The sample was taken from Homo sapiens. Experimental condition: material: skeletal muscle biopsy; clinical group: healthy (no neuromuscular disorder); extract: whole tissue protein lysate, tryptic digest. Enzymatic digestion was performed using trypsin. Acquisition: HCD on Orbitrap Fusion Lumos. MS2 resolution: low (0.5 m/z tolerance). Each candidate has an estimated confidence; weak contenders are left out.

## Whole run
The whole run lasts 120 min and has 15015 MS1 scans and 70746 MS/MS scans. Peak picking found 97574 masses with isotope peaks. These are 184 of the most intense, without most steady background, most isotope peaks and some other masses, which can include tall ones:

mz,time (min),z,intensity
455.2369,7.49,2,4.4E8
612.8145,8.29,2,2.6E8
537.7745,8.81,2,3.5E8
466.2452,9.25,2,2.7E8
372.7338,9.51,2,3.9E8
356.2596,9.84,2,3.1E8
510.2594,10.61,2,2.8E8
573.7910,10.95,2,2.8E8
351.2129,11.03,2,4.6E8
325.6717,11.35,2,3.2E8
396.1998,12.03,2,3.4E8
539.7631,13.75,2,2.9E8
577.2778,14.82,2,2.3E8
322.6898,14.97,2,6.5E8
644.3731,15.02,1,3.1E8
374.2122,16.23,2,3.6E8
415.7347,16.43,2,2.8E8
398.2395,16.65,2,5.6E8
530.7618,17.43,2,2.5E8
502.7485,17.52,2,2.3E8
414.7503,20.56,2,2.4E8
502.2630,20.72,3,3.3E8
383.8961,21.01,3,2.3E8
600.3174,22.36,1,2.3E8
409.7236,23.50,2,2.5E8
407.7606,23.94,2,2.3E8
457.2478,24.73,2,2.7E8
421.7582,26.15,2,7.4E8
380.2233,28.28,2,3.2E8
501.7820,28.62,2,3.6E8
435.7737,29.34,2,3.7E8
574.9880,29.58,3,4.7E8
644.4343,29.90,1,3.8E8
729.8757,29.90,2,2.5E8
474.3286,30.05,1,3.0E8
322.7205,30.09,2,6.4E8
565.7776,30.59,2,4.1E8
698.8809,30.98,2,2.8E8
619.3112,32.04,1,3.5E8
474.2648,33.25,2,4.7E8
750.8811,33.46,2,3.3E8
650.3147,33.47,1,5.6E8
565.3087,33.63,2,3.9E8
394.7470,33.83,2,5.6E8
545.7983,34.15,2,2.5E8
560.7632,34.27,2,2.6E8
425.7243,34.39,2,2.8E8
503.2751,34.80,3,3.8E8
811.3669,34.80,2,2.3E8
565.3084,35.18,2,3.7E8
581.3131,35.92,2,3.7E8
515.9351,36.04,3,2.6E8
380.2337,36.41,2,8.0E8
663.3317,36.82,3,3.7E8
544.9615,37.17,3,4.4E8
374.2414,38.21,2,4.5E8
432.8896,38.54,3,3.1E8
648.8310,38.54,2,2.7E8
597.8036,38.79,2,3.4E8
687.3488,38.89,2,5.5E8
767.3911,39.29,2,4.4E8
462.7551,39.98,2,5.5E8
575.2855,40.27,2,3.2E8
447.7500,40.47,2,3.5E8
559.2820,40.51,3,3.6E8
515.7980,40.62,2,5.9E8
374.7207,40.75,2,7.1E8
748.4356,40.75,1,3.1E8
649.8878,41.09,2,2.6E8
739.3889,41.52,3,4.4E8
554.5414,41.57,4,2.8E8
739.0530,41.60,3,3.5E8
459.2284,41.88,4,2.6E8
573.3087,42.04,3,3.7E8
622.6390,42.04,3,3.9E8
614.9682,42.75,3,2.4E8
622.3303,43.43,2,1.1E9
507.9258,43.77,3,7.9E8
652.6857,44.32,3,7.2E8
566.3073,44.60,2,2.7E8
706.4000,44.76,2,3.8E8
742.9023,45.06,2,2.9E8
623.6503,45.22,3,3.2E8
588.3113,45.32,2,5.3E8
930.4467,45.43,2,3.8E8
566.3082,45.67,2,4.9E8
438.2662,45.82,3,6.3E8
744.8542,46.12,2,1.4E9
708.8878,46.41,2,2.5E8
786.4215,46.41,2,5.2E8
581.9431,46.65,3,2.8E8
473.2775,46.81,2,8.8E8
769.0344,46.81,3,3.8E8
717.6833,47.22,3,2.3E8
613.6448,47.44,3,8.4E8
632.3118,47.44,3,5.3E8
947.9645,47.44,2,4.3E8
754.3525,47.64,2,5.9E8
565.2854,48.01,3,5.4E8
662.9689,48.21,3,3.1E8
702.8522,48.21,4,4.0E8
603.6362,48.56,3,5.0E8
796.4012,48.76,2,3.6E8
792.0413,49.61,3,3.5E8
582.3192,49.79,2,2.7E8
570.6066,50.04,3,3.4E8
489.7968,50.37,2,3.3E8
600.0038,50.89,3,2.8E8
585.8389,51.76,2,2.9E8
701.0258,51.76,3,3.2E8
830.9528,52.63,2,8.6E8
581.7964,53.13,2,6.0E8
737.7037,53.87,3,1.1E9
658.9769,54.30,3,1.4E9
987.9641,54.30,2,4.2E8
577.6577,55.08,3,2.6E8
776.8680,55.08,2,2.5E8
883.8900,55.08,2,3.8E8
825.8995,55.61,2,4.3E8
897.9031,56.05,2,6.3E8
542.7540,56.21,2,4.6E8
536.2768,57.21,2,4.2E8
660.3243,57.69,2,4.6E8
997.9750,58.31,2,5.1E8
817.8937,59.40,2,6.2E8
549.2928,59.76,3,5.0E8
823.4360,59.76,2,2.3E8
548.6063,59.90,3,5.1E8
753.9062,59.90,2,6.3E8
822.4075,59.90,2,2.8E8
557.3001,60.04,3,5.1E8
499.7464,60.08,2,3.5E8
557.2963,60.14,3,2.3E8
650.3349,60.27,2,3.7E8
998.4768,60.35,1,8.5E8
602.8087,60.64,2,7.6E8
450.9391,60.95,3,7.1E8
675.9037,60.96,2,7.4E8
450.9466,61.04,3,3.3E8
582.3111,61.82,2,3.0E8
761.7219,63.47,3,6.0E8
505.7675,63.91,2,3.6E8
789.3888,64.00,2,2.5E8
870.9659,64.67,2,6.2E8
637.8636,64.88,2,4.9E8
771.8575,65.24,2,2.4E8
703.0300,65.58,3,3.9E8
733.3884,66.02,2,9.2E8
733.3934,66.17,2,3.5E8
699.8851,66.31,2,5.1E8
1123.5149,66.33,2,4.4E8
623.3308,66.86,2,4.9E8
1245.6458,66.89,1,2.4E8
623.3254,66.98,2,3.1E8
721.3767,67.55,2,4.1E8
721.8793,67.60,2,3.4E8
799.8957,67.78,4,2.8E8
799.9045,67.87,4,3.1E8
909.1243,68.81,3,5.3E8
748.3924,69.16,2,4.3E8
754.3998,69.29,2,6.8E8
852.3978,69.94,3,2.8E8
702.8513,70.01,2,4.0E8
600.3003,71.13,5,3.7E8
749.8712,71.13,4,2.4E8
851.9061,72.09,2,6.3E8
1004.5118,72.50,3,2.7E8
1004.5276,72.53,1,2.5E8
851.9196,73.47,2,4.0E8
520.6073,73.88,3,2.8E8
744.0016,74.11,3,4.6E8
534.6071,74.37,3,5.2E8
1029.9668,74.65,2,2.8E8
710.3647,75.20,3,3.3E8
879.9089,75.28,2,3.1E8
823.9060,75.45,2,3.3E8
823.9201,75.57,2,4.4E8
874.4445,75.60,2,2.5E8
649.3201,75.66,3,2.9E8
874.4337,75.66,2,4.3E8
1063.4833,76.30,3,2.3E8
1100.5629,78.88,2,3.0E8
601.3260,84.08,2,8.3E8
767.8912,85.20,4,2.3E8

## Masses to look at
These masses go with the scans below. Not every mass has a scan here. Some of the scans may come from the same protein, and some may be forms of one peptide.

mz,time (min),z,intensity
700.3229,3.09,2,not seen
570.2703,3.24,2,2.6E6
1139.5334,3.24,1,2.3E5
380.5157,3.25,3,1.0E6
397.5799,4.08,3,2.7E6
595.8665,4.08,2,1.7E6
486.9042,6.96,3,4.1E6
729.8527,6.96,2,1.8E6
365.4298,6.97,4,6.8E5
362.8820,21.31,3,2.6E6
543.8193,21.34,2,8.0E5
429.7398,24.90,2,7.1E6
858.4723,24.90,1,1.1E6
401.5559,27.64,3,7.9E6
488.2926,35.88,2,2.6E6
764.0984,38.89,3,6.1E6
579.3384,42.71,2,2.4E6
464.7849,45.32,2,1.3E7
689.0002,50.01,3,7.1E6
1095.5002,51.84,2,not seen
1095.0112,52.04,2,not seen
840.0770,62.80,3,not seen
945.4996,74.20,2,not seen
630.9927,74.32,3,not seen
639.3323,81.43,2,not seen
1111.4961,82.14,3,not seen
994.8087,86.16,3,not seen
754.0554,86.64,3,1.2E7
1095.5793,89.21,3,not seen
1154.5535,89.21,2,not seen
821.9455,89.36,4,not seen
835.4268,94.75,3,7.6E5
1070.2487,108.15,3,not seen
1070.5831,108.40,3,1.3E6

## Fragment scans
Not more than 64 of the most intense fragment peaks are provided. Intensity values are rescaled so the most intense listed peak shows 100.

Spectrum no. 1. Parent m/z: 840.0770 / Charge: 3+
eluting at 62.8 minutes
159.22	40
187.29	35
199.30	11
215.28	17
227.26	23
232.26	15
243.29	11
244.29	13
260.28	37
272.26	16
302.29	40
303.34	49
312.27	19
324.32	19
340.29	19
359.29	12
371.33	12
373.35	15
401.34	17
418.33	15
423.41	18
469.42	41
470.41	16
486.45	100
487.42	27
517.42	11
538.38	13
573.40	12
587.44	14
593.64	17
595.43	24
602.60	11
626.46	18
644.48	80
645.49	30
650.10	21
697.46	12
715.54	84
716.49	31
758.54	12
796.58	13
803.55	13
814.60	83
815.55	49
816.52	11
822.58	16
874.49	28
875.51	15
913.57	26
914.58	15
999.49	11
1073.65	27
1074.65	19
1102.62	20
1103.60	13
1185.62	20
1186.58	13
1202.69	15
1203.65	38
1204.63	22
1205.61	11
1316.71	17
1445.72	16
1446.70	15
Sequences that fit:
1. SVDVTEKDPMTLEC[Carbamidomethyl]VVAGTPELK: 0.90
Annotation: 486.45 = y4, 715.54 = y7, 814.60 = y8, 644.48 = y6, 815.55 = y8 isotope, 302.29 = b3, 159.22 = a2, 1203.65 = b11, 260.28 = y2, 187.29 = b2, 716.49 = y7 isotope, 645.49 = y6 isotope, 874.49 = b8, 1073.65 = y10, 487.42 = y4 isotope, 913.57 = y9, 1204.63 = b11 isotope, 1185.62 = b11-H2O or y11-NH3, 1102.62 = b10, 626.46 = y6-H2O, 401.34 = b4, 1316.71 = b12, 1445.72 = b13, 373.35 = a4, 1202.69 = y11, 1446.70 = b13 isotope, 914.58 = y9 isotope, 875.51 = b8 isotope, 587.44 = y5, 796.58 = y8-H2O, 1103.60 = b10 isotope, 803.55 = b14 2+, 697.46 = y7-H2O, 371.33 = y3-H2O, 602.60 = b11 2+, 243.29 = y2-NH3

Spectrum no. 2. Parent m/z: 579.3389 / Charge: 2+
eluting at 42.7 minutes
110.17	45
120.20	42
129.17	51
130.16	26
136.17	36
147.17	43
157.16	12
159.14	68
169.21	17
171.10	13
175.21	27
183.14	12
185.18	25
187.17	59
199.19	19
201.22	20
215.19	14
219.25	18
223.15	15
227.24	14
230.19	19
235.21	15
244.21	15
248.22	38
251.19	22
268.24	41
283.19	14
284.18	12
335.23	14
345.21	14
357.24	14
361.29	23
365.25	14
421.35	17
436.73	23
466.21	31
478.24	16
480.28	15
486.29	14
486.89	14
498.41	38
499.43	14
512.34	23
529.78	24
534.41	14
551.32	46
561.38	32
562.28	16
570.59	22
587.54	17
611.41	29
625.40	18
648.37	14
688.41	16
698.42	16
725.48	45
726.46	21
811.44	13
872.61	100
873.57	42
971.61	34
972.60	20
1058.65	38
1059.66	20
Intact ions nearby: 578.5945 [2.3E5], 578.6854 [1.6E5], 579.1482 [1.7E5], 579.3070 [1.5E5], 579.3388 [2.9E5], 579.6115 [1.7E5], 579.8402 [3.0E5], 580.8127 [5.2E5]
Sequences that fit:
1. VSVFNLHITK: 0.99
Annotation: 872.61 = y7, 159.14 = a2, 187.17 = b2, 129.17 = y1-H2O, 110.17 = imm. H, 725.48 = y6, 147.17 = y1, 873.57 = y7 isotope, 120.20 = imm. F, 268.24 = b3-H2O, 498.41 = y4, 1058.65 = y9, 248.22 = y2, 971.61 = y8, 611.41 = y5, 361.29 = y3, 570.59 = precursor-H2O 2+, 726.46 = y6 isotope, 972.60 = y8 isotope, 1059.66 = y9 isotope, 230.19 = y2-H2O, 169.21 = b2-H2O, 486.29 = y8 2+, 499.43 = y4 isotope

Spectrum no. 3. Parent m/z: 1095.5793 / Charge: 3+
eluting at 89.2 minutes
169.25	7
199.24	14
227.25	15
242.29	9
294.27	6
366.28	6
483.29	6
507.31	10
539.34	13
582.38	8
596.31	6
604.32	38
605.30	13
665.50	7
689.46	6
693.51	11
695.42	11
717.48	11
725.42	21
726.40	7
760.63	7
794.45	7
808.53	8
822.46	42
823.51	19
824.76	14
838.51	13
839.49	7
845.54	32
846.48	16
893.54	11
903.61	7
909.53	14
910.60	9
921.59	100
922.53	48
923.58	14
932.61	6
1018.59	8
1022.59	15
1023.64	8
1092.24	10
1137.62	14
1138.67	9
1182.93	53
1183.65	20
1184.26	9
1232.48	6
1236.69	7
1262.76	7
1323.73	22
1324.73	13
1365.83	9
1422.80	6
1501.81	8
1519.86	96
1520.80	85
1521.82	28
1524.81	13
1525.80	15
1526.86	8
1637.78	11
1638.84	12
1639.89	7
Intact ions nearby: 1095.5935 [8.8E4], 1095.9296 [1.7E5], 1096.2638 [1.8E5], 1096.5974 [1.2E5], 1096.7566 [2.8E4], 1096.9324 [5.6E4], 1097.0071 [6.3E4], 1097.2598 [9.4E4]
Sequences that fit:
1. LILSEHEVPPFFDLKPVSVDLALGESGTFK: 0.90
Annotation: 921.59 = b8, 1519.86 = y15, 1520.80 = y15 isotope, 1182.93 = y22 2+, 922.53 = b8 isotope, 822.46 = b7, 1323.73 = y13, 725.42 = y7, 823.51 = b7 isotope, 1022.59 = y10, 227.25 = b2, 1525.80 = b13 isotope, 1137.62 = y11, 909.53 = y9, 199.24 = a2, 824.76 = y16 2+, 838.51 = y8, 539.34 = y5, 1524.81 = b13, 1324.73 = y13 isotope, 1638.84 = b14 isotope, 693.51 = b6, 1637.78 = b14, 893.54 = a8, 1138.67 = y11 isotope, 910.60 = y9 isotope, 1501.81 = y15-H2O, 1018.59 = b9, 1023.64 = y10 isotope, 1236.69 = y12, 665.50 = a6, 1262.76 = b11, 760.63 = y15 2+, 726.40 = y7 isotope, 839.49 = y8 isotope, 903.61 = b8-H2O, 794.45 = a7, 294.27 = y2, 1232.48 = y23 2+, 1422.80 = y14

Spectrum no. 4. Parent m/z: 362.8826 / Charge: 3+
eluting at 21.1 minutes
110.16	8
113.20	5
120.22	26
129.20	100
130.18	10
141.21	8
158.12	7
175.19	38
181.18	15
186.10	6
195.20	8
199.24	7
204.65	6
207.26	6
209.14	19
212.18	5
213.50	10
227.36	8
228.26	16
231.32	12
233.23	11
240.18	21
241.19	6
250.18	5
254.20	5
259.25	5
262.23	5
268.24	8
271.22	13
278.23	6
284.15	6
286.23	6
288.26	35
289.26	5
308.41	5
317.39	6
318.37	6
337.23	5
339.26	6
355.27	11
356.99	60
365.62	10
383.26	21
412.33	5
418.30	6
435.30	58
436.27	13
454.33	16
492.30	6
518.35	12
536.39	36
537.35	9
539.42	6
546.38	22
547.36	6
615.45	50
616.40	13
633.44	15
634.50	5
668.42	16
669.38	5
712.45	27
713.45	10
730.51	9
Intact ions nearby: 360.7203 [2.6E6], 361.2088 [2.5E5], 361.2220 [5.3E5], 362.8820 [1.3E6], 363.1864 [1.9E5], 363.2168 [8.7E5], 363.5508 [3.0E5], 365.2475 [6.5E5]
Sequences that fit:
1. VKEPPTFIR: 0.98
Annotation: 356.99 = precursor-H2O 3+, 435.30 = y3, 175.19 = y1, 536.39 = y4, 288.26 = y2, 712.45 = y6-H2O, 120.22 = imm. F, 454.33 = b4, 228.26 = b2, 633.44 = y5, 271.22 = y2-NH3, 436.27 = y3 isotope, 518.35 = y4-H2O, 713.45 = y6-H2O isotope, 537.35 = y4 isotope, 730.51 = y6, 158.12 = y1-NH3, 339.26 = b3-H2O, 418.30 = y3-NH3, 317.39 = y5 2+

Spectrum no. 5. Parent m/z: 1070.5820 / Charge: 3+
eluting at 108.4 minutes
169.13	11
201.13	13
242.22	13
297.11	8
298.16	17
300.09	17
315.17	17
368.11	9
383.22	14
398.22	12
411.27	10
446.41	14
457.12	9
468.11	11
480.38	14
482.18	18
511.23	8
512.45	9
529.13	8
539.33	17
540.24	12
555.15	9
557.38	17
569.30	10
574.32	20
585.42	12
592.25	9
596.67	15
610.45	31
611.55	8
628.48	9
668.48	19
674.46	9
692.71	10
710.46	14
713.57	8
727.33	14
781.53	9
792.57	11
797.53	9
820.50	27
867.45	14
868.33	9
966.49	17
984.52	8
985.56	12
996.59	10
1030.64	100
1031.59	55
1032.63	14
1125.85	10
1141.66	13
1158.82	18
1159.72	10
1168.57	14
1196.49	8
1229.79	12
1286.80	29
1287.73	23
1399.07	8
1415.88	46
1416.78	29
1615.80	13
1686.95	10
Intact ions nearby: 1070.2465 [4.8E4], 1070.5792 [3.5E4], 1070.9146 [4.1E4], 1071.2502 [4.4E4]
Sequences that fit:
1. LNSLTVVAGEPAELQASIEGAQPIFVQWLK via the M+1 peak: 0.90
Annotation: 1030.64 = y8, 1031.59 = y8 isotope, 1415.88 = y12, 610.45 = b6-H2O, 1416.78 = y12 isotope, 1286.80 = y11, 820.50 = y6, 1287.73 = y11 isotope, 574.32 = y4, 1158.82 = y9, 315.17 = b3, 557.38 = y4-NH3, 298.16 = b3-NH3, 966.49 = b10-H2O, 446.41 = y3, 710.46 = b7-NH3, 727.33 = b7, 1615.80 = y14, 242.22 = y2-H2O, 1141.66 = y9-NH3, 1229.79 = y10, 1159.72 = y9 isotope, 1686.95 = y15, 781.53 = b8-NH3, 628.48 = b6, 797.53 = b16 2+, 611.55 = b6-H2O isotope, 984.52 = b10, 297.11 = b3-H2O

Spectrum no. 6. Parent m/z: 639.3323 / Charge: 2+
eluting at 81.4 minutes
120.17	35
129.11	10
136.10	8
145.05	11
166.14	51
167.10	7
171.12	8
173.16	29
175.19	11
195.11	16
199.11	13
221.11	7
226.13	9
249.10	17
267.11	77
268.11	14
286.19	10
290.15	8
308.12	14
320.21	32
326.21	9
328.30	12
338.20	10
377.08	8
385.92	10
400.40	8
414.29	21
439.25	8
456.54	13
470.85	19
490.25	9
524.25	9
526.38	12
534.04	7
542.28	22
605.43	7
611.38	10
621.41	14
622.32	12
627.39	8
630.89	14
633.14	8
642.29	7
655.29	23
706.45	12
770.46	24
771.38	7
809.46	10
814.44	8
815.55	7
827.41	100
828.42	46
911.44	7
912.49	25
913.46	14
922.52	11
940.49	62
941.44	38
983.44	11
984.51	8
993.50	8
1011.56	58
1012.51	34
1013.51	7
Sequences that fit:
1. HGISFIDGLATF: 0.99
Annotation: 827.41 = b8, 267.11 = y2, 940.49 = b9, 1011.56 = b10, 166.14 = y1, 828.42 = b8 isotope, 941.44 = b9 isotope, 120.17 = imm. F, 1012.51 = b10 isotope, 320.21 = y3-H2O, 912.49 = a9, 770.46 = b7, 655.29 = b6, 542.28 = b5, 249.10 = y2-H2O, 195.11 = b2, 308.12 = b3, 328.30 = b6 2+, 922.52 = b9-H2O, 338.20 = y3, 809.46 = b8-H2O, 524.25 = b5-H2O, 490.25 = y5-H2O, 627.39 = a6, 290.15 = b3-H2O, 993.50 = b10-H2O, 771.38 = b7 isotope, 605.43 = y6-H2O

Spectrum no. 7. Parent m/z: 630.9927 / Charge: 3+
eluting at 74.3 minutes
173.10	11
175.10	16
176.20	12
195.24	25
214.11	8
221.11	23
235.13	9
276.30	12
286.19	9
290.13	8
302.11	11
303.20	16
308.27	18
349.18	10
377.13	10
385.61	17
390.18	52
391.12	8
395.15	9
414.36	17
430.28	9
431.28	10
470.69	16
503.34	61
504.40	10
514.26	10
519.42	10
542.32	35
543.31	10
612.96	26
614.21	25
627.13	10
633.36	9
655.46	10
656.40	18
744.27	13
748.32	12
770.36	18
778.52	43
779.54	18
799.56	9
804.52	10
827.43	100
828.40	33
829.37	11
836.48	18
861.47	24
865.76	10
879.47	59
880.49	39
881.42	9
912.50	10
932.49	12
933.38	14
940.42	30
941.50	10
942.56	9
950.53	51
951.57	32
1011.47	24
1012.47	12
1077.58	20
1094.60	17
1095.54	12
Sequences that fit:
1. HGISFIDGLATFQISGAR via the M+1 peak: 0.85
Annotation: 827.43 = b8, 503.34 = y5, 879.47 = y8, 390.18 = y4, 950.53 = y9, 778.52 = y7, 880.49 = y8 isotope, 542.32 = b5, 828.40 = b8 isotope, 951.57 = y9 isotope, 940.42 = b9, 861.47 = y8-H2O, 1011.47 = b10, 779.54 = y7 isotope, 308.27 = b3, 770.36 = b7, 414.36 = b8 2+, 1094.60 = b11-H2O, 303.20 = y3, 470.69 = b9 2+, 175.10 = y1, 1012.47 = b10 isotope, 1095.54 = b11-H2O isotope, 941.50 = b9 isotope, 655.46 = b6, 514.26 = a5, 504.40 = y5 isotope, 543.31 = b5 isotope, 395.15 = b4, 286.19 = y3-NH3, 391.12 = y4 isotope

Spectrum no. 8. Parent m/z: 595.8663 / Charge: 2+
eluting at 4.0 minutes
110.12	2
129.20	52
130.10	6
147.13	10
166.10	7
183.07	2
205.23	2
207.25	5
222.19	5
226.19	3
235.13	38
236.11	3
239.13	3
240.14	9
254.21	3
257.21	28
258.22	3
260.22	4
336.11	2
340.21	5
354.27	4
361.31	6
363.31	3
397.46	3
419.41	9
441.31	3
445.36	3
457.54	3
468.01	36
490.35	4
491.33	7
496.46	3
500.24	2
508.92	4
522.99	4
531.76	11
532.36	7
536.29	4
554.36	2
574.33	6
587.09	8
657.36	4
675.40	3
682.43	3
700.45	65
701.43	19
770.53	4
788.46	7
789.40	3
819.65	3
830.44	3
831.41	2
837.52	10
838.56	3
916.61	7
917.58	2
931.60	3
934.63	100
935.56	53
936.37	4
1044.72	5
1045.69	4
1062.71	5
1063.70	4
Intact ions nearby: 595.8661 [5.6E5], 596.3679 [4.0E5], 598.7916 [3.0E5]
Sequences that fit:
1. KKPHPIETLK: 0.99
Annotation: 934.63 = y8, 700.45 = y6, 935.56 = y8 isotope, 129.20 = y1-H2O, 468.01 = y8 2+, 257.21 = b2, 531.76 = y9 2+, 837.52 = y7, 147.13 = y1, 419.41 = y7 2+, 240.14 = b2-NH3, 587.09 = precursor-H2O 2+, 491.33 = b4, 916.61 = y8-H2O, 361.31 = y3, 1062.71 = y9, 260.22 = y2, 1063.70 = y9 isotope, 490.35 = y4, 354.27 = b3, 931.60 = b8, 838.56 = y7 isotope, 682.43 = y6-H2O, 239.13 = b2-H2O, 830.44 = b7, 110.12 = imm. H

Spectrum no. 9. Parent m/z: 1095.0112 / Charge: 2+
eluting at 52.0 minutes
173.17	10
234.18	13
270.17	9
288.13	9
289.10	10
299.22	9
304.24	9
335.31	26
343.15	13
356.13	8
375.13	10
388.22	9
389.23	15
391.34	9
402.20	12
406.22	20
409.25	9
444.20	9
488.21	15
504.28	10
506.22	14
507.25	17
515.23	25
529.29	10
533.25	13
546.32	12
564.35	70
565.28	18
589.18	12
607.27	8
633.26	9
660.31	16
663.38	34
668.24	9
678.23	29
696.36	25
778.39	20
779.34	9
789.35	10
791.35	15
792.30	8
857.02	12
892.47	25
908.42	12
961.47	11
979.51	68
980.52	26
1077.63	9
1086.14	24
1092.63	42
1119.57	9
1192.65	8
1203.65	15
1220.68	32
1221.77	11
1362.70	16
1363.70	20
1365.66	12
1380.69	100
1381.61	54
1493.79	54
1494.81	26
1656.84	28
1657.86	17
Sequences that fit:
1. ATDSGTYIC[Carbamidomethyl]QLSNDVGTATSK: 0.99
Annotation: 1380.69 = y13, 564.35 = y6, 979.51 = y10, 1381.61 = y13 isotope, 1493.79 = y14, 1092.63 = y11, 663.38 = y7, 1220.68 = y12, 678.23 = b7-H2O, 1656.84 = y15, 980.52 = y10 isotope, 1494.81 = y14 isotope, 335.31 = y3, 892.47 = y9, 696.36 = b7, 515.23 = b6-H2O, 1086.14 = precursor-H2O 2+, 1363.70 = y13-NH3, 406.22 = y4, 778.39 = y8, 565.28 = y6 isotope, 507.25 = y5, 1657.86 = y15 isotope, 1362.70 = y13-H2O, 389.23 = y4-NH3, 791.35 = b8-H2O, 1203.65 = y12-NH3, 533.25 = b6, 234.18 = y2, 546.32 = y6-H2O, 1221.77 = y12 isotope, 961.47 = y10-H2O, 375.13 = b4, 173.17 = b2, 270.17 = b3-H2O, 779.34 = y8 isotope, 288.13 = b3, 388.22 = y4-H2O, 792.30 = b8-H2O isotope, 1192.65 = b11-H2O

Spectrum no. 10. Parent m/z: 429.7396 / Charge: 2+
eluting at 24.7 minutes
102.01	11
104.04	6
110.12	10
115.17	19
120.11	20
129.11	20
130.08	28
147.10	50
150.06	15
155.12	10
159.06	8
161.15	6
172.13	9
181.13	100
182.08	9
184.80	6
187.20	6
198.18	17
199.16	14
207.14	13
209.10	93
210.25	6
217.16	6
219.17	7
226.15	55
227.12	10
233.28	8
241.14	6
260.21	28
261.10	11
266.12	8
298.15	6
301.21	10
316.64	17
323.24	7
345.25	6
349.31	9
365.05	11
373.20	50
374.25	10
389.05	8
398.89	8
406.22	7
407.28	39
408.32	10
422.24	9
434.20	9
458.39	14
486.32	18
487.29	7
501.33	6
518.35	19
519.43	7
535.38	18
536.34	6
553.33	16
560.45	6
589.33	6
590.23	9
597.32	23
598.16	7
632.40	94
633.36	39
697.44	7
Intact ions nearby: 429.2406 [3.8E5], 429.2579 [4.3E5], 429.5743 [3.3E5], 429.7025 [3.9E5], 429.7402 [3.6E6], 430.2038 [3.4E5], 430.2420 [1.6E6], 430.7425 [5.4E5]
Sequences that fit:
1. EPPQFIK: 0.99
Annotation: 632.40 = y5, 209.10 = b2-H2O, 147.10 = y1, 407.28 = y3, 633.36 = y5 isotope, 260.21 = y2, 130.08 = y1-NH3, 129.11 = y1-H2O, 120.11 = imm. F, 518.35 = y4-NH3, 535.38 = y4, 102.01 = a1, 408.32 = y3 isotope, 227.12 = b2, 434.20 = b4-H2O, 519.43 = y4-NH3 isotope, 536.34 = y4 isotope

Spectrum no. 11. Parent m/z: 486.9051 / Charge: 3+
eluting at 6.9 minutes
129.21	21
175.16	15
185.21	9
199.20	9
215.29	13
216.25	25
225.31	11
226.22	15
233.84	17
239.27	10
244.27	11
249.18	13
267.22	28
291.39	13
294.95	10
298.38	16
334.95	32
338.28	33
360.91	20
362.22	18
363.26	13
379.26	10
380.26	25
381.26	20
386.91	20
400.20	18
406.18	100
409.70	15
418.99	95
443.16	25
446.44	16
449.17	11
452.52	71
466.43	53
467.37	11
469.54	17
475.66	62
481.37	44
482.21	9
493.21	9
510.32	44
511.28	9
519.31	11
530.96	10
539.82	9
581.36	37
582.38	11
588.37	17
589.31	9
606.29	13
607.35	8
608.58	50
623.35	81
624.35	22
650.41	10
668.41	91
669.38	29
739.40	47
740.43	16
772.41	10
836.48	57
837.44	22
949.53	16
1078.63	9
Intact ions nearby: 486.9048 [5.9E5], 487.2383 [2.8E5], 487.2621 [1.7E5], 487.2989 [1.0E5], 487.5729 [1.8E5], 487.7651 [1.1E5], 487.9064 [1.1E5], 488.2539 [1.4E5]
Sequences that fit:
1. NEHELPASDKYR: 0.99
Annotation: 406.18 = y10 3+, 418.99 = y7 2+, 668.41 = y5, 623.35 = b5, 475.66 = y8 2+, 836.48 = y7, 466.43 = y3, 608.58 = y10 2+, 739.40 = y6, 510.32 = b4, 581.36 = y4, 338.28 = y2, 334.95 = y5 2+, 669.38 = y5 isotope, 216.25 = a2, 837.44 = y7 isotope, 624.35 = b5 isotope, 360.91 = b6 2+, 233.84 = y3 2+, 949.53 = y8, 740.43 = y6 isotope, 175.16 = y1, 226.22 = b2-H2O, 606.29 = b5-NH3, 291.39 = y4 2+, 467.37 = y3 isotope, 582.38 = y4 isotope, 244.27 = b2, 650.41 = y5-H2O, 530.96 = y9-H2O 2+, 511.28 = b4 isotope, 1078.63 = y9, 539.82 = y9 2+, 493.21 = b4-NH3

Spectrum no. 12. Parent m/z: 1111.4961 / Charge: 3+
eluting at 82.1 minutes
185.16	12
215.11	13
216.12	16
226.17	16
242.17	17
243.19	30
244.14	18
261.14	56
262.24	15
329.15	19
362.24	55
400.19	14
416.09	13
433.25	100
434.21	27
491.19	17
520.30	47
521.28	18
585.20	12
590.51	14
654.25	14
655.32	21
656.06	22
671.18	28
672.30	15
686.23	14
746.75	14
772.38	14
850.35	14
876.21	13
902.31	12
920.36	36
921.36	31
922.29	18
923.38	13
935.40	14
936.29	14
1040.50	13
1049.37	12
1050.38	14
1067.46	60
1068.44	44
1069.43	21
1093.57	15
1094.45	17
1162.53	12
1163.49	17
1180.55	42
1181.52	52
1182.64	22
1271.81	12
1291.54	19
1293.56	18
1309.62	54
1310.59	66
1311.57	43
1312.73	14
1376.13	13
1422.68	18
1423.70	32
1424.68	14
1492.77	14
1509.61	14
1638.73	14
Sequences that fit:
1. FSFHDNTAFLEISQLEGTDSGTYTC[Trioxidation]SATNK: 0.90
Annotation: 433.25 = y4, 1067.46 = b9, 261.14 = y2, 362.24 = y3, 1309.62 = b11, 520.30 = y5, 1068.44 = b9 isotope, 1180.55 = b10 or y11, 920.36 = b8, 243.19 = y2-H2O, 671.18 = y6, 434.21 = y4 isotope, 655.32 = b11 2+, 1291.54 = b11-H2O, 1422.68 = b12, 521.28 = y5 isotope, 1293.56 = y24 2+, 1163.49 = b10-NH3 or y11-NH3, 1093.57 = y10, 672.30 = y6 isotope, 1050.38 = b9-NH3, 1509.61 = b13, 1492.77 = b13-NH3, 935.40 = y8, 654.25 = y6-NH3, 772.38 = y7, 876.21 = b15 2+, 902.31 = b8-H2O, 1162.53 = b10-H2O or y11-H2O, 1049.37 = b9-H2O

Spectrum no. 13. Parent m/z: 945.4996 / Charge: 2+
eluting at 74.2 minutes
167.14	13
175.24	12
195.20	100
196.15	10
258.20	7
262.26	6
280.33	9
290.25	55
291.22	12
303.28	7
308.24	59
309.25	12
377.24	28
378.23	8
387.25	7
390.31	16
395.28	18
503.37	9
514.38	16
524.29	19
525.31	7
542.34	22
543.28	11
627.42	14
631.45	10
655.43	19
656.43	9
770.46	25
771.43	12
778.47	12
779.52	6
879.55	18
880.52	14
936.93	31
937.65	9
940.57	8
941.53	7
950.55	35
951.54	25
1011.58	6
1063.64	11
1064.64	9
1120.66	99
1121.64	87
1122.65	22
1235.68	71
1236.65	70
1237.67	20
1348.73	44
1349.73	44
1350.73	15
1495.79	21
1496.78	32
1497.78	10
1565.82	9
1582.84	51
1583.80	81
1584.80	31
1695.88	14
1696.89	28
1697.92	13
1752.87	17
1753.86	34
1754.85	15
Against scan 6, this peptide measures about 612.33 Da heavier. The peaks in common include that scan's b2, b3, b5, b6, b7, b9 and b10. Moved by the same mass: scan 6's y1 to 778.47 (y7 here), y2 to 879.55 (y8 here), y3 to 950.55 (y9 here).
Sequences that fit:
1. HGISFIDGLATFQISGAR: 0.99
Annotation: 195.20 = b2, 1120.66 = y11, 1121.64 = y11 isotope, 1235.68 = y12, 1236.65 = y12 isotope, 308.24 = b3, 290.25 = b3-H2O, 1582.84 = y15, 1349.73 = y13 isotope, 1348.73 = y13, 950.55 = y9, 936.93 = precursor-H2O 2+, 377.24 = b4-H2O, 770.46 = b7, 951.54 = y9 isotope, 542.34 = b5, 1495.79 = y14, 524.29 = b5-H2O, 655.43 = b6, 879.55 = y8, 395.28 = b4, 1752.87 = y17, 390.31 = y4, 514.38 = a5, 627.42 = a6, 1695.88 = y16, 167.14 = a2, 175.24 = y1, 771.43 = b7 isotope, 778.47 = y7, 1063.64 = y10, 543.28 = b5 isotope, 631.45 = y6, 656.43 = b6 isotope, 503.37 = y5, 280.33 = a3, 1565.82 = y15-NH3, 1064.64 = y10 isotope, 940.57 = b9, 303.28 = y3, 1011.58 = b10, 779.52 = y7 isotope

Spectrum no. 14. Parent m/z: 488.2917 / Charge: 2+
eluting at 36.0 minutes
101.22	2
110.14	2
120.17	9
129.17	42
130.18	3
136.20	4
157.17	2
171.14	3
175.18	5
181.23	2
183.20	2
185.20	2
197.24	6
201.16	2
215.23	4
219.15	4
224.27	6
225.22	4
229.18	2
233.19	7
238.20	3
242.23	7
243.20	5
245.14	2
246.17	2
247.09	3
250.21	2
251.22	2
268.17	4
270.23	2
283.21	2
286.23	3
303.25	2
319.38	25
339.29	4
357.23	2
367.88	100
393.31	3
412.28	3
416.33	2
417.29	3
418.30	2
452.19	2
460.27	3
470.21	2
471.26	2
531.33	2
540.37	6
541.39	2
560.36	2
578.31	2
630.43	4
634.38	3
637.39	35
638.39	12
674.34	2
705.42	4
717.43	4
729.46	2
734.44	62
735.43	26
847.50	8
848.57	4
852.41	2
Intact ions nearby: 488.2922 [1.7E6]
Sequences that fit:
1. KLPPFFAR: 0.99
Annotation: 367.88 = y6 2+, 734.44 = y6, 637.39 = y5, 735.43 = y6 isotope, 319.38 = y5 2+, 638.39 = y5 isotope, 120.17 = imm. F, 847.50 = y7, 242.23 = b2, 540.37 = y4, 224.27 = b2-H2O, 175.18 = y1, 717.43 = y6-NH3, 848.57 = y7 isotope, 339.29 = b3, 393.31 = y3, 541.39 = y4 isotope, 229.18 = y2-NH3, 157.17 = y1-H2O

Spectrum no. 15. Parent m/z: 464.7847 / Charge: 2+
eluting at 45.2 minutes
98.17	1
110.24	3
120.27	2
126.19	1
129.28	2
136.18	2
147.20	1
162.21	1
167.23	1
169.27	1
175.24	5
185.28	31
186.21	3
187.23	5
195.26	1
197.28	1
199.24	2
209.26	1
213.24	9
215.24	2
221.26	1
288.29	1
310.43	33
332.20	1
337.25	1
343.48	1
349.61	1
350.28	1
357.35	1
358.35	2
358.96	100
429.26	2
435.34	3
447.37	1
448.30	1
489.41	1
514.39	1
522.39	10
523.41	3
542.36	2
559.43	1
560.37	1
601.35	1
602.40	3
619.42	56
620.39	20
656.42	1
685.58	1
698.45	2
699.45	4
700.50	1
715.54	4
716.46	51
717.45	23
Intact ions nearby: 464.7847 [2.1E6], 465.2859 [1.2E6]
Sequences that fit:
1. IVPPSFIR: 0.99
Annotation: 358.96 = y6 2+, 619.42 = y5, 716.46 = y6, 310.43 = y5 2+ or b3, 185.28 = a2, 717.45 = y6 isotope, 620.39 = y5 isotope, 522.39 = y4, 213.24 = b2, 175.24 = y1, 699.45 = y6-NH3, 602.40 = y5-NH3, 523.41 = y4 isotope, 435.34 = y3, 700.50 = y6-NH3 isotope

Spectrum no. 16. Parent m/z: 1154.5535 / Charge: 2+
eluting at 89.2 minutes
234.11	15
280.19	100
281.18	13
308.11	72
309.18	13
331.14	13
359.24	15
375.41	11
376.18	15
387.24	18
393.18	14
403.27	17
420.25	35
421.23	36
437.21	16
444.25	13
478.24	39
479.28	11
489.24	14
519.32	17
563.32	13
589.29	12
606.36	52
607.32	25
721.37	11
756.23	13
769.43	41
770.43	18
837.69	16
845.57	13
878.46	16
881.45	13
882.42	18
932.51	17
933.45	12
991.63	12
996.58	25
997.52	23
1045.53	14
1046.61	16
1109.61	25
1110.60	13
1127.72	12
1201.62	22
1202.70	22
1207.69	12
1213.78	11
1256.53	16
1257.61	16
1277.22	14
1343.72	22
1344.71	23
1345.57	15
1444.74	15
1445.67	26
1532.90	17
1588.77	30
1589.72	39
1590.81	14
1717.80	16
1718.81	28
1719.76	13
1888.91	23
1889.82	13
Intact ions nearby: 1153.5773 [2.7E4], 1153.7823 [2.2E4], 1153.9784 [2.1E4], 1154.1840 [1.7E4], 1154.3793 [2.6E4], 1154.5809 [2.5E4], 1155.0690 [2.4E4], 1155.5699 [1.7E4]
Sequences that fit:
1. C[Carbamidomethyl]FIGLEGSTSFLNLYSVDASK: 0.90
Annotation: 280.19 = a2, 308.11 = b2, 606.36 = y6, 769.43 = y7, 478.24 = b4, 421.23 = b3, 420.25 = y4, 1588.77 = y15, 607.32 = y6 isotope, 996.58 = y9, 1109.61 = y10, 1344.71 = y12 isotope, 1888.91 = b17, 1343.72 = y12, 882.42 = y8, 770.43 = y7 isotope, 519.32 = y5, 403.27 = b3-H2O or y4-NH3, 1717.80 = y16, 1444.74 = y13, 234.11 = y2, 393.18 = a3, 1110.60 = y10 isotope, 563.32 = a5, 1889.82 = b17 isotope, 589.29 = y6-NH3, 479.28 = b4 isotope

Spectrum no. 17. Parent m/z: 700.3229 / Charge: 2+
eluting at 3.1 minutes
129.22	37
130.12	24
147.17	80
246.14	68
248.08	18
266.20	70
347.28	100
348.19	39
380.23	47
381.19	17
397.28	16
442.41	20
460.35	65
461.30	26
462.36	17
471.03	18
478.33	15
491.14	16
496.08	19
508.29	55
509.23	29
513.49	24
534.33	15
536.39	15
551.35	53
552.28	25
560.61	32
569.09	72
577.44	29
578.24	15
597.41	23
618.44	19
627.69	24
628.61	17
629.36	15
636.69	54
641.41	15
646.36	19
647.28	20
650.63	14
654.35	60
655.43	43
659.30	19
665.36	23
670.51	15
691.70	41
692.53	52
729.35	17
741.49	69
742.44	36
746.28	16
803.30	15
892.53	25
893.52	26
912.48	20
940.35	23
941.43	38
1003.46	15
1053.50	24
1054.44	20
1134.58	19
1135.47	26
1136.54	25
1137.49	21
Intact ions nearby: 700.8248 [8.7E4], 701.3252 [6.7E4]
Sequences that fit:
1. AGHNQC[Trioxidation]SGHLTVK: 0.90
Annotation: 347.28 = y3, 147.17 = y1, 266.20 = b3, 741.49 = y7, 246.14 = y2, 460.35 = y4, 654.35 = y6, 508.29 = b5, 636.69 = y11 2+, 380.23 = b4, 691.70 = precursor-H2O 2+, 129.22 = b2, 742.44 = y7 isotope, 461.30 = y4 isotope, 892.53 = y8, 1053.50 = b10, 597.41 = y5, 940.35 = b9, 1054.44 = b10 isotope, 659.30 = b6, 1134.58 = y10, 248.08 = b3-H2O, 381.19 = b4 isotope, 729.35 = b7-NH3, 746.28 = b7, 803.30 = b8

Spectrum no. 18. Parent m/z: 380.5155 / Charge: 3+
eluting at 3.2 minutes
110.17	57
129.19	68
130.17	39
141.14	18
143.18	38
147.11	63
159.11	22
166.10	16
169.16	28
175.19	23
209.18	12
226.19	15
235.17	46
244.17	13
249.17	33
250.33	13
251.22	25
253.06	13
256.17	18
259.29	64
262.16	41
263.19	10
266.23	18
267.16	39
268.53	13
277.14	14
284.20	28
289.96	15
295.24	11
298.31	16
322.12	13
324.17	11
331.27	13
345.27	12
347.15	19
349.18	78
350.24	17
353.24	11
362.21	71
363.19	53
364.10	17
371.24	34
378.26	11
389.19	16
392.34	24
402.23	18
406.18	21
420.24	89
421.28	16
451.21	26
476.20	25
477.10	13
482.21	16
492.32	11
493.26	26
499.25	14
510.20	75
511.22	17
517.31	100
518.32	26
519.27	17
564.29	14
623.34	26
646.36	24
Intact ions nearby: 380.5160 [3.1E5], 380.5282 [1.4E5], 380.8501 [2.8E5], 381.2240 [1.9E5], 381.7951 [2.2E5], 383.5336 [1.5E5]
Against scan 11, this peptide measures about 319.17 Da lighter. The peaks in common include that scan's b4 and b5. Moved by the same mass: scan 11's y3 to 147.11 (y1 here), y4 to 262.16 (y2 here), y5 to 349.18 (y3 here), y6 to 420.24 (y4 here), y7 to 517.31 (y5 here).
Sequences that fit:
1. NEHELPASDK: 0.99
Annotation: 517.31 = y5, 420.24 = y4, 349.18 = y3, 510.20 = b4, 129.19 = y1-H2O, 259.29 = y5 2+, 147.11 = y1, 110.17 = imm. H, 262.16 = y2, 623.34 = b5, 518.32 = y5 isotope, 402.23 = y4-H2O, 511.22 = b4 isotope, 350.24 = y3 isotope, 421.28 = y4 isotope, 244.17 = b2 or y2-H2O

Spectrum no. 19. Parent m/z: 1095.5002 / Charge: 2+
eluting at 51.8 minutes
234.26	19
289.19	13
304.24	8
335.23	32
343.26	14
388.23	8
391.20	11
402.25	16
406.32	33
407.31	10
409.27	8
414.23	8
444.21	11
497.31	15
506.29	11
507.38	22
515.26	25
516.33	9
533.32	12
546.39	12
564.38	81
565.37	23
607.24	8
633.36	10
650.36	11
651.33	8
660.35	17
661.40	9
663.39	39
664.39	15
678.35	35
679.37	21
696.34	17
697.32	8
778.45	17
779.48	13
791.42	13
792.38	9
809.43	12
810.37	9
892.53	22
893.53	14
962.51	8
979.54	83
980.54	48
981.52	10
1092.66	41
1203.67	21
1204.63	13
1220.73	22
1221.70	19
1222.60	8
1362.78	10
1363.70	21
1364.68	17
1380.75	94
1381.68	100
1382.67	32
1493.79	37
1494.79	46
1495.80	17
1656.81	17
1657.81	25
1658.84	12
Sequences that fit:
1. ATDSGTYIC[Carbamidomethyl]QLSN[Deamidated]DVGTATSK: 0.40
2. ATDSGTYIC[Carbamidomethyl]QLSNDVGTATSK via the M+1 peak: 0.30
3. ATDSGTYIC[Carbamidomethyl]Q[Deamidated]LSNDVGTATSK: 0.25
Annotation, taking the likeliest candidate: 1381.68 = y13, 564.38 = y6, 980.54 = y10, 1494.79 = y14, 663.39 = y7, 678.35 = b7-H2O, 406.32 = y4, 1382.67 = y13 isotope, 335.23 = y3, 1657.81 = y15, 515.26 = b6-H2O, 565.37 = y6 isotope, 507.38 = y5, 1203.67 = y12-H2O, 1363.70 = y13-H2O, 1221.70 = y12, 234.26 = y2, 1495.80 = y14 isotope, 696.34 = b7, 778.45 = y8, 664.39 = y7 isotope, 893.53 = y9, 791.42 = b8-H2O, 546.39 = y6-H2O, 533.32 = b6, 809.43 = b8, 1658.84 = y15 isotope, 407.31 = y4 isotope, 981.52 = y10 isotope, 516.33 = b6-H2O isotope, 388.23 = y4-H2O, 697.32 = b7 isotope, 414.23 = b5-H2O, 1222.60 = y12 isotope, 962.51 = y10-H2O

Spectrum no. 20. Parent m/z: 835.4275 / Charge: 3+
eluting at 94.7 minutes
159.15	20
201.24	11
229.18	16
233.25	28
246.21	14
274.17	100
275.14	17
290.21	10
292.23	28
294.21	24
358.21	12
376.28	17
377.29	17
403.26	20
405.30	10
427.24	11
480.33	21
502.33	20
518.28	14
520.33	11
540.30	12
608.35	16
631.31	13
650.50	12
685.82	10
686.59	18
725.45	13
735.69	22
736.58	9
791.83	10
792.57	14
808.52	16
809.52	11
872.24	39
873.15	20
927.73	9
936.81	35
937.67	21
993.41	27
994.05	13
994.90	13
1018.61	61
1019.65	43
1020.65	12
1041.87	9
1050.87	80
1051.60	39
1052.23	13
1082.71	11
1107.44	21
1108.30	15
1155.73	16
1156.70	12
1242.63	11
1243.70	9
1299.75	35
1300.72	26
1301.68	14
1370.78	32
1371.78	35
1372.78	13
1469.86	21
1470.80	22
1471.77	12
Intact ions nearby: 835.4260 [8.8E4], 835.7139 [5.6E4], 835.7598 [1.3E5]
Sequences that fit:
1. GSFIDLEC[Carbamidomethyl]IVAGSHPISIQWFK: 0.99
Annotation: 274.17 = b3-H2O, 1050.87 = y18 2+, 1018.61 = y8, 1019.65 = y8 isotope, 872.24 = y15 2+, 936.81 = y16 2+, 1299.75 = y11, 1370.78 = y12, 292.23 = b3, 993.41 = y17 2+, 1300.72 = y11 isotope, 294.21 = y2, 1470.80 = y13 isotope, 735.69 = y13 2+, 480.33 = y3, 1469.86 = y13, 1107.44 = y19 2+, 502.33 = b5-H2O, 159.15 = imm. W, 1155.73 = y9, 608.35 = y4, 808.52 = y6, 650.50 = y11 2+, 1156.70 = y9 isotope, 1242.63 = y10, 520.33 = b5, 685.82 = y12 2+, 405.30 = b4, 1243.70 = y10 isotope

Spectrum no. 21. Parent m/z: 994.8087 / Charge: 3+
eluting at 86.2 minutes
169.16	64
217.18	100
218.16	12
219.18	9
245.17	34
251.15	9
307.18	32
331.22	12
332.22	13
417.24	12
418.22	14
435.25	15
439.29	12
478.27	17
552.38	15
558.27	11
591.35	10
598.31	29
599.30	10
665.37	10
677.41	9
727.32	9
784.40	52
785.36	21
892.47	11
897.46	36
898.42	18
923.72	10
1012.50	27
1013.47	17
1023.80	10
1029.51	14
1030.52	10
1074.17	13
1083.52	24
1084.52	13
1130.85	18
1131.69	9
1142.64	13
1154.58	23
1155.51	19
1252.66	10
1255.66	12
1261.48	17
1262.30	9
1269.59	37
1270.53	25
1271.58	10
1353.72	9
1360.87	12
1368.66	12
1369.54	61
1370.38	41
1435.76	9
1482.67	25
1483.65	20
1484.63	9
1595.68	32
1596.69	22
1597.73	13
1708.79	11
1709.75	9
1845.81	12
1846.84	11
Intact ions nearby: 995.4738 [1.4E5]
Sequences that fit:
1. IMSEN[Deamidated]FLTSIHILNVDAADIGEYQC[Carbamidomethyl]K: 0.55
2. IMSENFLTSIHILN[Deamidated]VDAADIGEYQC[Carbamidomethyl]K: 0.35
Annotation, taking the likeliest candidate: 217.18 = a2, 1369.54 = y24 2+, 784.40 = y6, 1269.59 = y11, 897.46 = y7, 245.17 = b2, 307.18 = y2, 1595.68 = y14, 598.31 = y4, 1012.50 = y8, 1270.53 = y11 isotope, 1482.67 = y13, 1083.52 = y9, 1154.58 = y10, 1596.69 = y14 isotope, 785.36 = y6 isotope, 1483.65 = y13 isotope, 1155.51 = y10 isotope, 1130.85 = y20 2+, 898.42 = y7 isotope, 1261.48 = y22 2+, 1013.47 = y8 isotope, 435.25 = y3, 418.22 = y3-NH3, 332.22 = b3, 1074.17 = y19 2+, 1084.52 = y9 isotope, 417.24 = y3-H2O, 1845.81 = y16, 1368.66 = y12, 1360.87 = y24-H2O 2+, 558.27 = b5-H2O, 1708.79 = y15, 1846.84 = y16 isotope, 923.72 = y16 2+, 1023.80 = y18 2+, 599.30 = y4 isotope, 1252.66 = y22-H2O 2+ or y11-NH3, 1709.75 = y15 isotope, 727.32 = y5

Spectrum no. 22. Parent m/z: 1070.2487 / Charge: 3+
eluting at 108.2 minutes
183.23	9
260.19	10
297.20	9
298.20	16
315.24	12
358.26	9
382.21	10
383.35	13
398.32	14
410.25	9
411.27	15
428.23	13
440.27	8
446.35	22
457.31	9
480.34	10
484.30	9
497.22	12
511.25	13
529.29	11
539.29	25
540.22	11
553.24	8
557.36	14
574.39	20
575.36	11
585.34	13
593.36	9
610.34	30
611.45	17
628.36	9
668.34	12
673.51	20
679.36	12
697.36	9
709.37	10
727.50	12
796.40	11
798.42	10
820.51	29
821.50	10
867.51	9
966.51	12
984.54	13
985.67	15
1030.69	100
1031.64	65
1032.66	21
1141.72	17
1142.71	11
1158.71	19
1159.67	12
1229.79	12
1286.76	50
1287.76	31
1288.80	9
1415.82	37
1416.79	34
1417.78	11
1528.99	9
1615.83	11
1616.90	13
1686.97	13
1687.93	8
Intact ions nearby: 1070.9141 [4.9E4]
Sequences that fit:
1. LNSLTVVAGEPAELQASIEGAQPIFVQWLK: 0.99
Annotation: 1030.69 = y8, 1031.64 = y8 isotope, 1286.76 = y11, 1415.82 = y12, 1416.79 = y12 isotope, 1287.76 = y11 isotope, 610.34 = b6-H2O, 820.51 = y6, 446.35 = y3, 574.39 = y4, 673.51 = y5, 1158.71 = y9, 1141.72 = y9-NH3, 298.20 = b3-NH3, 557.36 = y4-NH3, 1686.97 = y15, 428.23 = b4 or y3-H2O, 984.54 = b10, 511.25 = b5-H2O, 1616.90 = y14 isotope, 966.51 = b10-H2O, 315.24 = b3, 1159.67 = y9 isotope, 1229.79 = y10, 727.50 = b7, 1142.71 = y9-NH3 isotope, 1615.83 = y14, 529.29 = b5, 260.19 = y2, 798.42 = b8, 821.50 = y6 isotope, 709.37 = b7-H2O, 1528.99 = y13, 628.36 = b6, 297.20 = b3-H2O, 410.25 = b4-H2O, 1687.93 = y15 isotope

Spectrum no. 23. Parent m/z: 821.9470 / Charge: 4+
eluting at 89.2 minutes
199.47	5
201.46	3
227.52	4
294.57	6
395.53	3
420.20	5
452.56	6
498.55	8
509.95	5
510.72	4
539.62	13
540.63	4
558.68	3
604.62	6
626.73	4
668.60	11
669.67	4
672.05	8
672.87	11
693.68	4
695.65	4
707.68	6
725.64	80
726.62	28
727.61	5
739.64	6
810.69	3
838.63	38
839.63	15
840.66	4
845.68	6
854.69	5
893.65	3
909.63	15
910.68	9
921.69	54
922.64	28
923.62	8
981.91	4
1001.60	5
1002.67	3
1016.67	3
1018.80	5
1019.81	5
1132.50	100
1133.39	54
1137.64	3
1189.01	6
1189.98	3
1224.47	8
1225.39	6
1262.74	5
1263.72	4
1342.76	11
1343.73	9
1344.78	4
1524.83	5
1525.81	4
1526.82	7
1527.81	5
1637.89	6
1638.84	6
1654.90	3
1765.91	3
Same neutral mass as scan 3, at another charge and at about the same time. Shared peaks include scan 3's b11, b13, y2, y5, y7, y8, y9 and y11.
Sequences that fit:
1. LILSEHEVPPFFDLKPVSVDLALGESGTFK: 0.90
Annotation: 1132.50 = b20 2+, 725.64 = y7, 921.69 = b8, 838.63 = y8, 726.62 = y7 isotope, 922.64 = b8 isotope, 839.63 = y8 isotope, 909.63 = y9, 539.62 = y5, 668.60 = y6, 910.68 = y9 isotope, 1224.47 = b22 2+, 294.57 = y2, 1189.01 = b21 2+, 452.56 = y4, 707.68 = y7-H2O, 420.20 = y8 2+, 199.47 = a2, 1262.74 = b11, 1524.83 = b13, 1018.80 = b9, 693.68 = b6, 227.52 = b2, 1263.72 = b11 isotope, 669.67 = y6 isotope, 1525.81 = b13 isotope, 540.63 = y5 isotope, 981.91 = b17 2+, 558.68 = b10 2+, 395.53 = y3, 1137.64 = y11

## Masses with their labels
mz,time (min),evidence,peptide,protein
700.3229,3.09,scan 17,AGHNQC[Trioxidation]SGHLTVK,TTN
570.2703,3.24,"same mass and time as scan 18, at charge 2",NEHELPASDK,TTN
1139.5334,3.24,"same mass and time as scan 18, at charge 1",NEHELPASDK,TTN
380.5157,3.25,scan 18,NEHELPASDK,TTN
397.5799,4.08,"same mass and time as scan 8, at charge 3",KKPHPIETLK,TTN
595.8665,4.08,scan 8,KKPHPIETLK,TTN
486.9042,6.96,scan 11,NEHELPASDKYR,TTN
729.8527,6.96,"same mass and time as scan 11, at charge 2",NEHELPASDKYR,TTN
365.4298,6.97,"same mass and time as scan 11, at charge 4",NEHELPASDKYR,TTN
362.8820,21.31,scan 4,VKEPPTFIR,TTN
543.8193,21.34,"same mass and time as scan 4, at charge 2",VKEPPTFIR,TTN
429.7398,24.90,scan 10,EPPQFIK,TTN
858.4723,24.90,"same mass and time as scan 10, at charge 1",EPPQFIK,TTN
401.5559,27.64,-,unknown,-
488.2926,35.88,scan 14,KLPPFFAR,TTN
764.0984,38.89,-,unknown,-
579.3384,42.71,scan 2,VSVFNLHITK,TTN
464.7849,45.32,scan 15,IVPPSFIR,TTN
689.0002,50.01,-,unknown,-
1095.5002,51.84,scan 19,ATDSGTYIC[Carbamidomethyl]QLSN[Deamidated]DVGTATSK (modification uncertain),TTN
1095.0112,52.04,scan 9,ATDSGTYIC[Carbamidomethyl]QLSNDVGTATSK,TTN
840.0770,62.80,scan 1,SVDVTEKDPMTLEC[Carbamidomethyl]VVAGTPELK,TTN
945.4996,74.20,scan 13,HGISFIDGLATFQISGAR,TTN
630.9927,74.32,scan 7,HGISFIDGLATFQISGAR via the M+1 peak,TTN
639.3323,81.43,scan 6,HGISFIDGLATF,TTN
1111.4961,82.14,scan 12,FSFHDNTAFLEISQLEGTDSGTYTC[Trioxidation]SATNK,TTN
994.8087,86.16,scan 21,IMSEN[Deamidated]FLTSIHILNVDAADIGEYQC[Carbamidomethyl]K (site uncertain),TTN
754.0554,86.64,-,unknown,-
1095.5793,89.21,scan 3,LILSEHEVPPFFDLKPVSVDLALGESGTFK,TTN
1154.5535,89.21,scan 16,C[Carbamidomethyl]FIGLEGSTSFLNLYSVDASK,TTN
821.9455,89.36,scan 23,LILSEHEVPPFFDLKPVSVDLALGESGTFK,TTN
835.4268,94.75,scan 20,GSFIDLEC[Carbamidomethyl]IVAGSHPISIQWFK,TTN
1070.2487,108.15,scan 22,LNSLTVVAGEPAELQASIEGAQPIFVQWLK,TTN
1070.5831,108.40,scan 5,LNSLTVVAGEPAELQASIEGAQPIFVQWLK via the M+1 peak,TTN

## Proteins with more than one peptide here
- Scans 1, 2, 3, 4, 5, 6, 7, 8, 9, 10, 11, 12, 13, 14, 15, 16, 17, 18, 19, 20, 21, 22 and 23: 19 peptides of Titin (TTN, Q8WZ42). These scans cover residues 5616-5637, 5650-5692, 5759-5779, 5786-5792, 5835-5852, 5878-5886, 5934-5943, 6076-6098, 6303-6323, 6387-6398, 6543-6572, 7665-7672, 8040-8047, 8130-8159, 8330-8339 and 8374-8399 of its 34350 residues.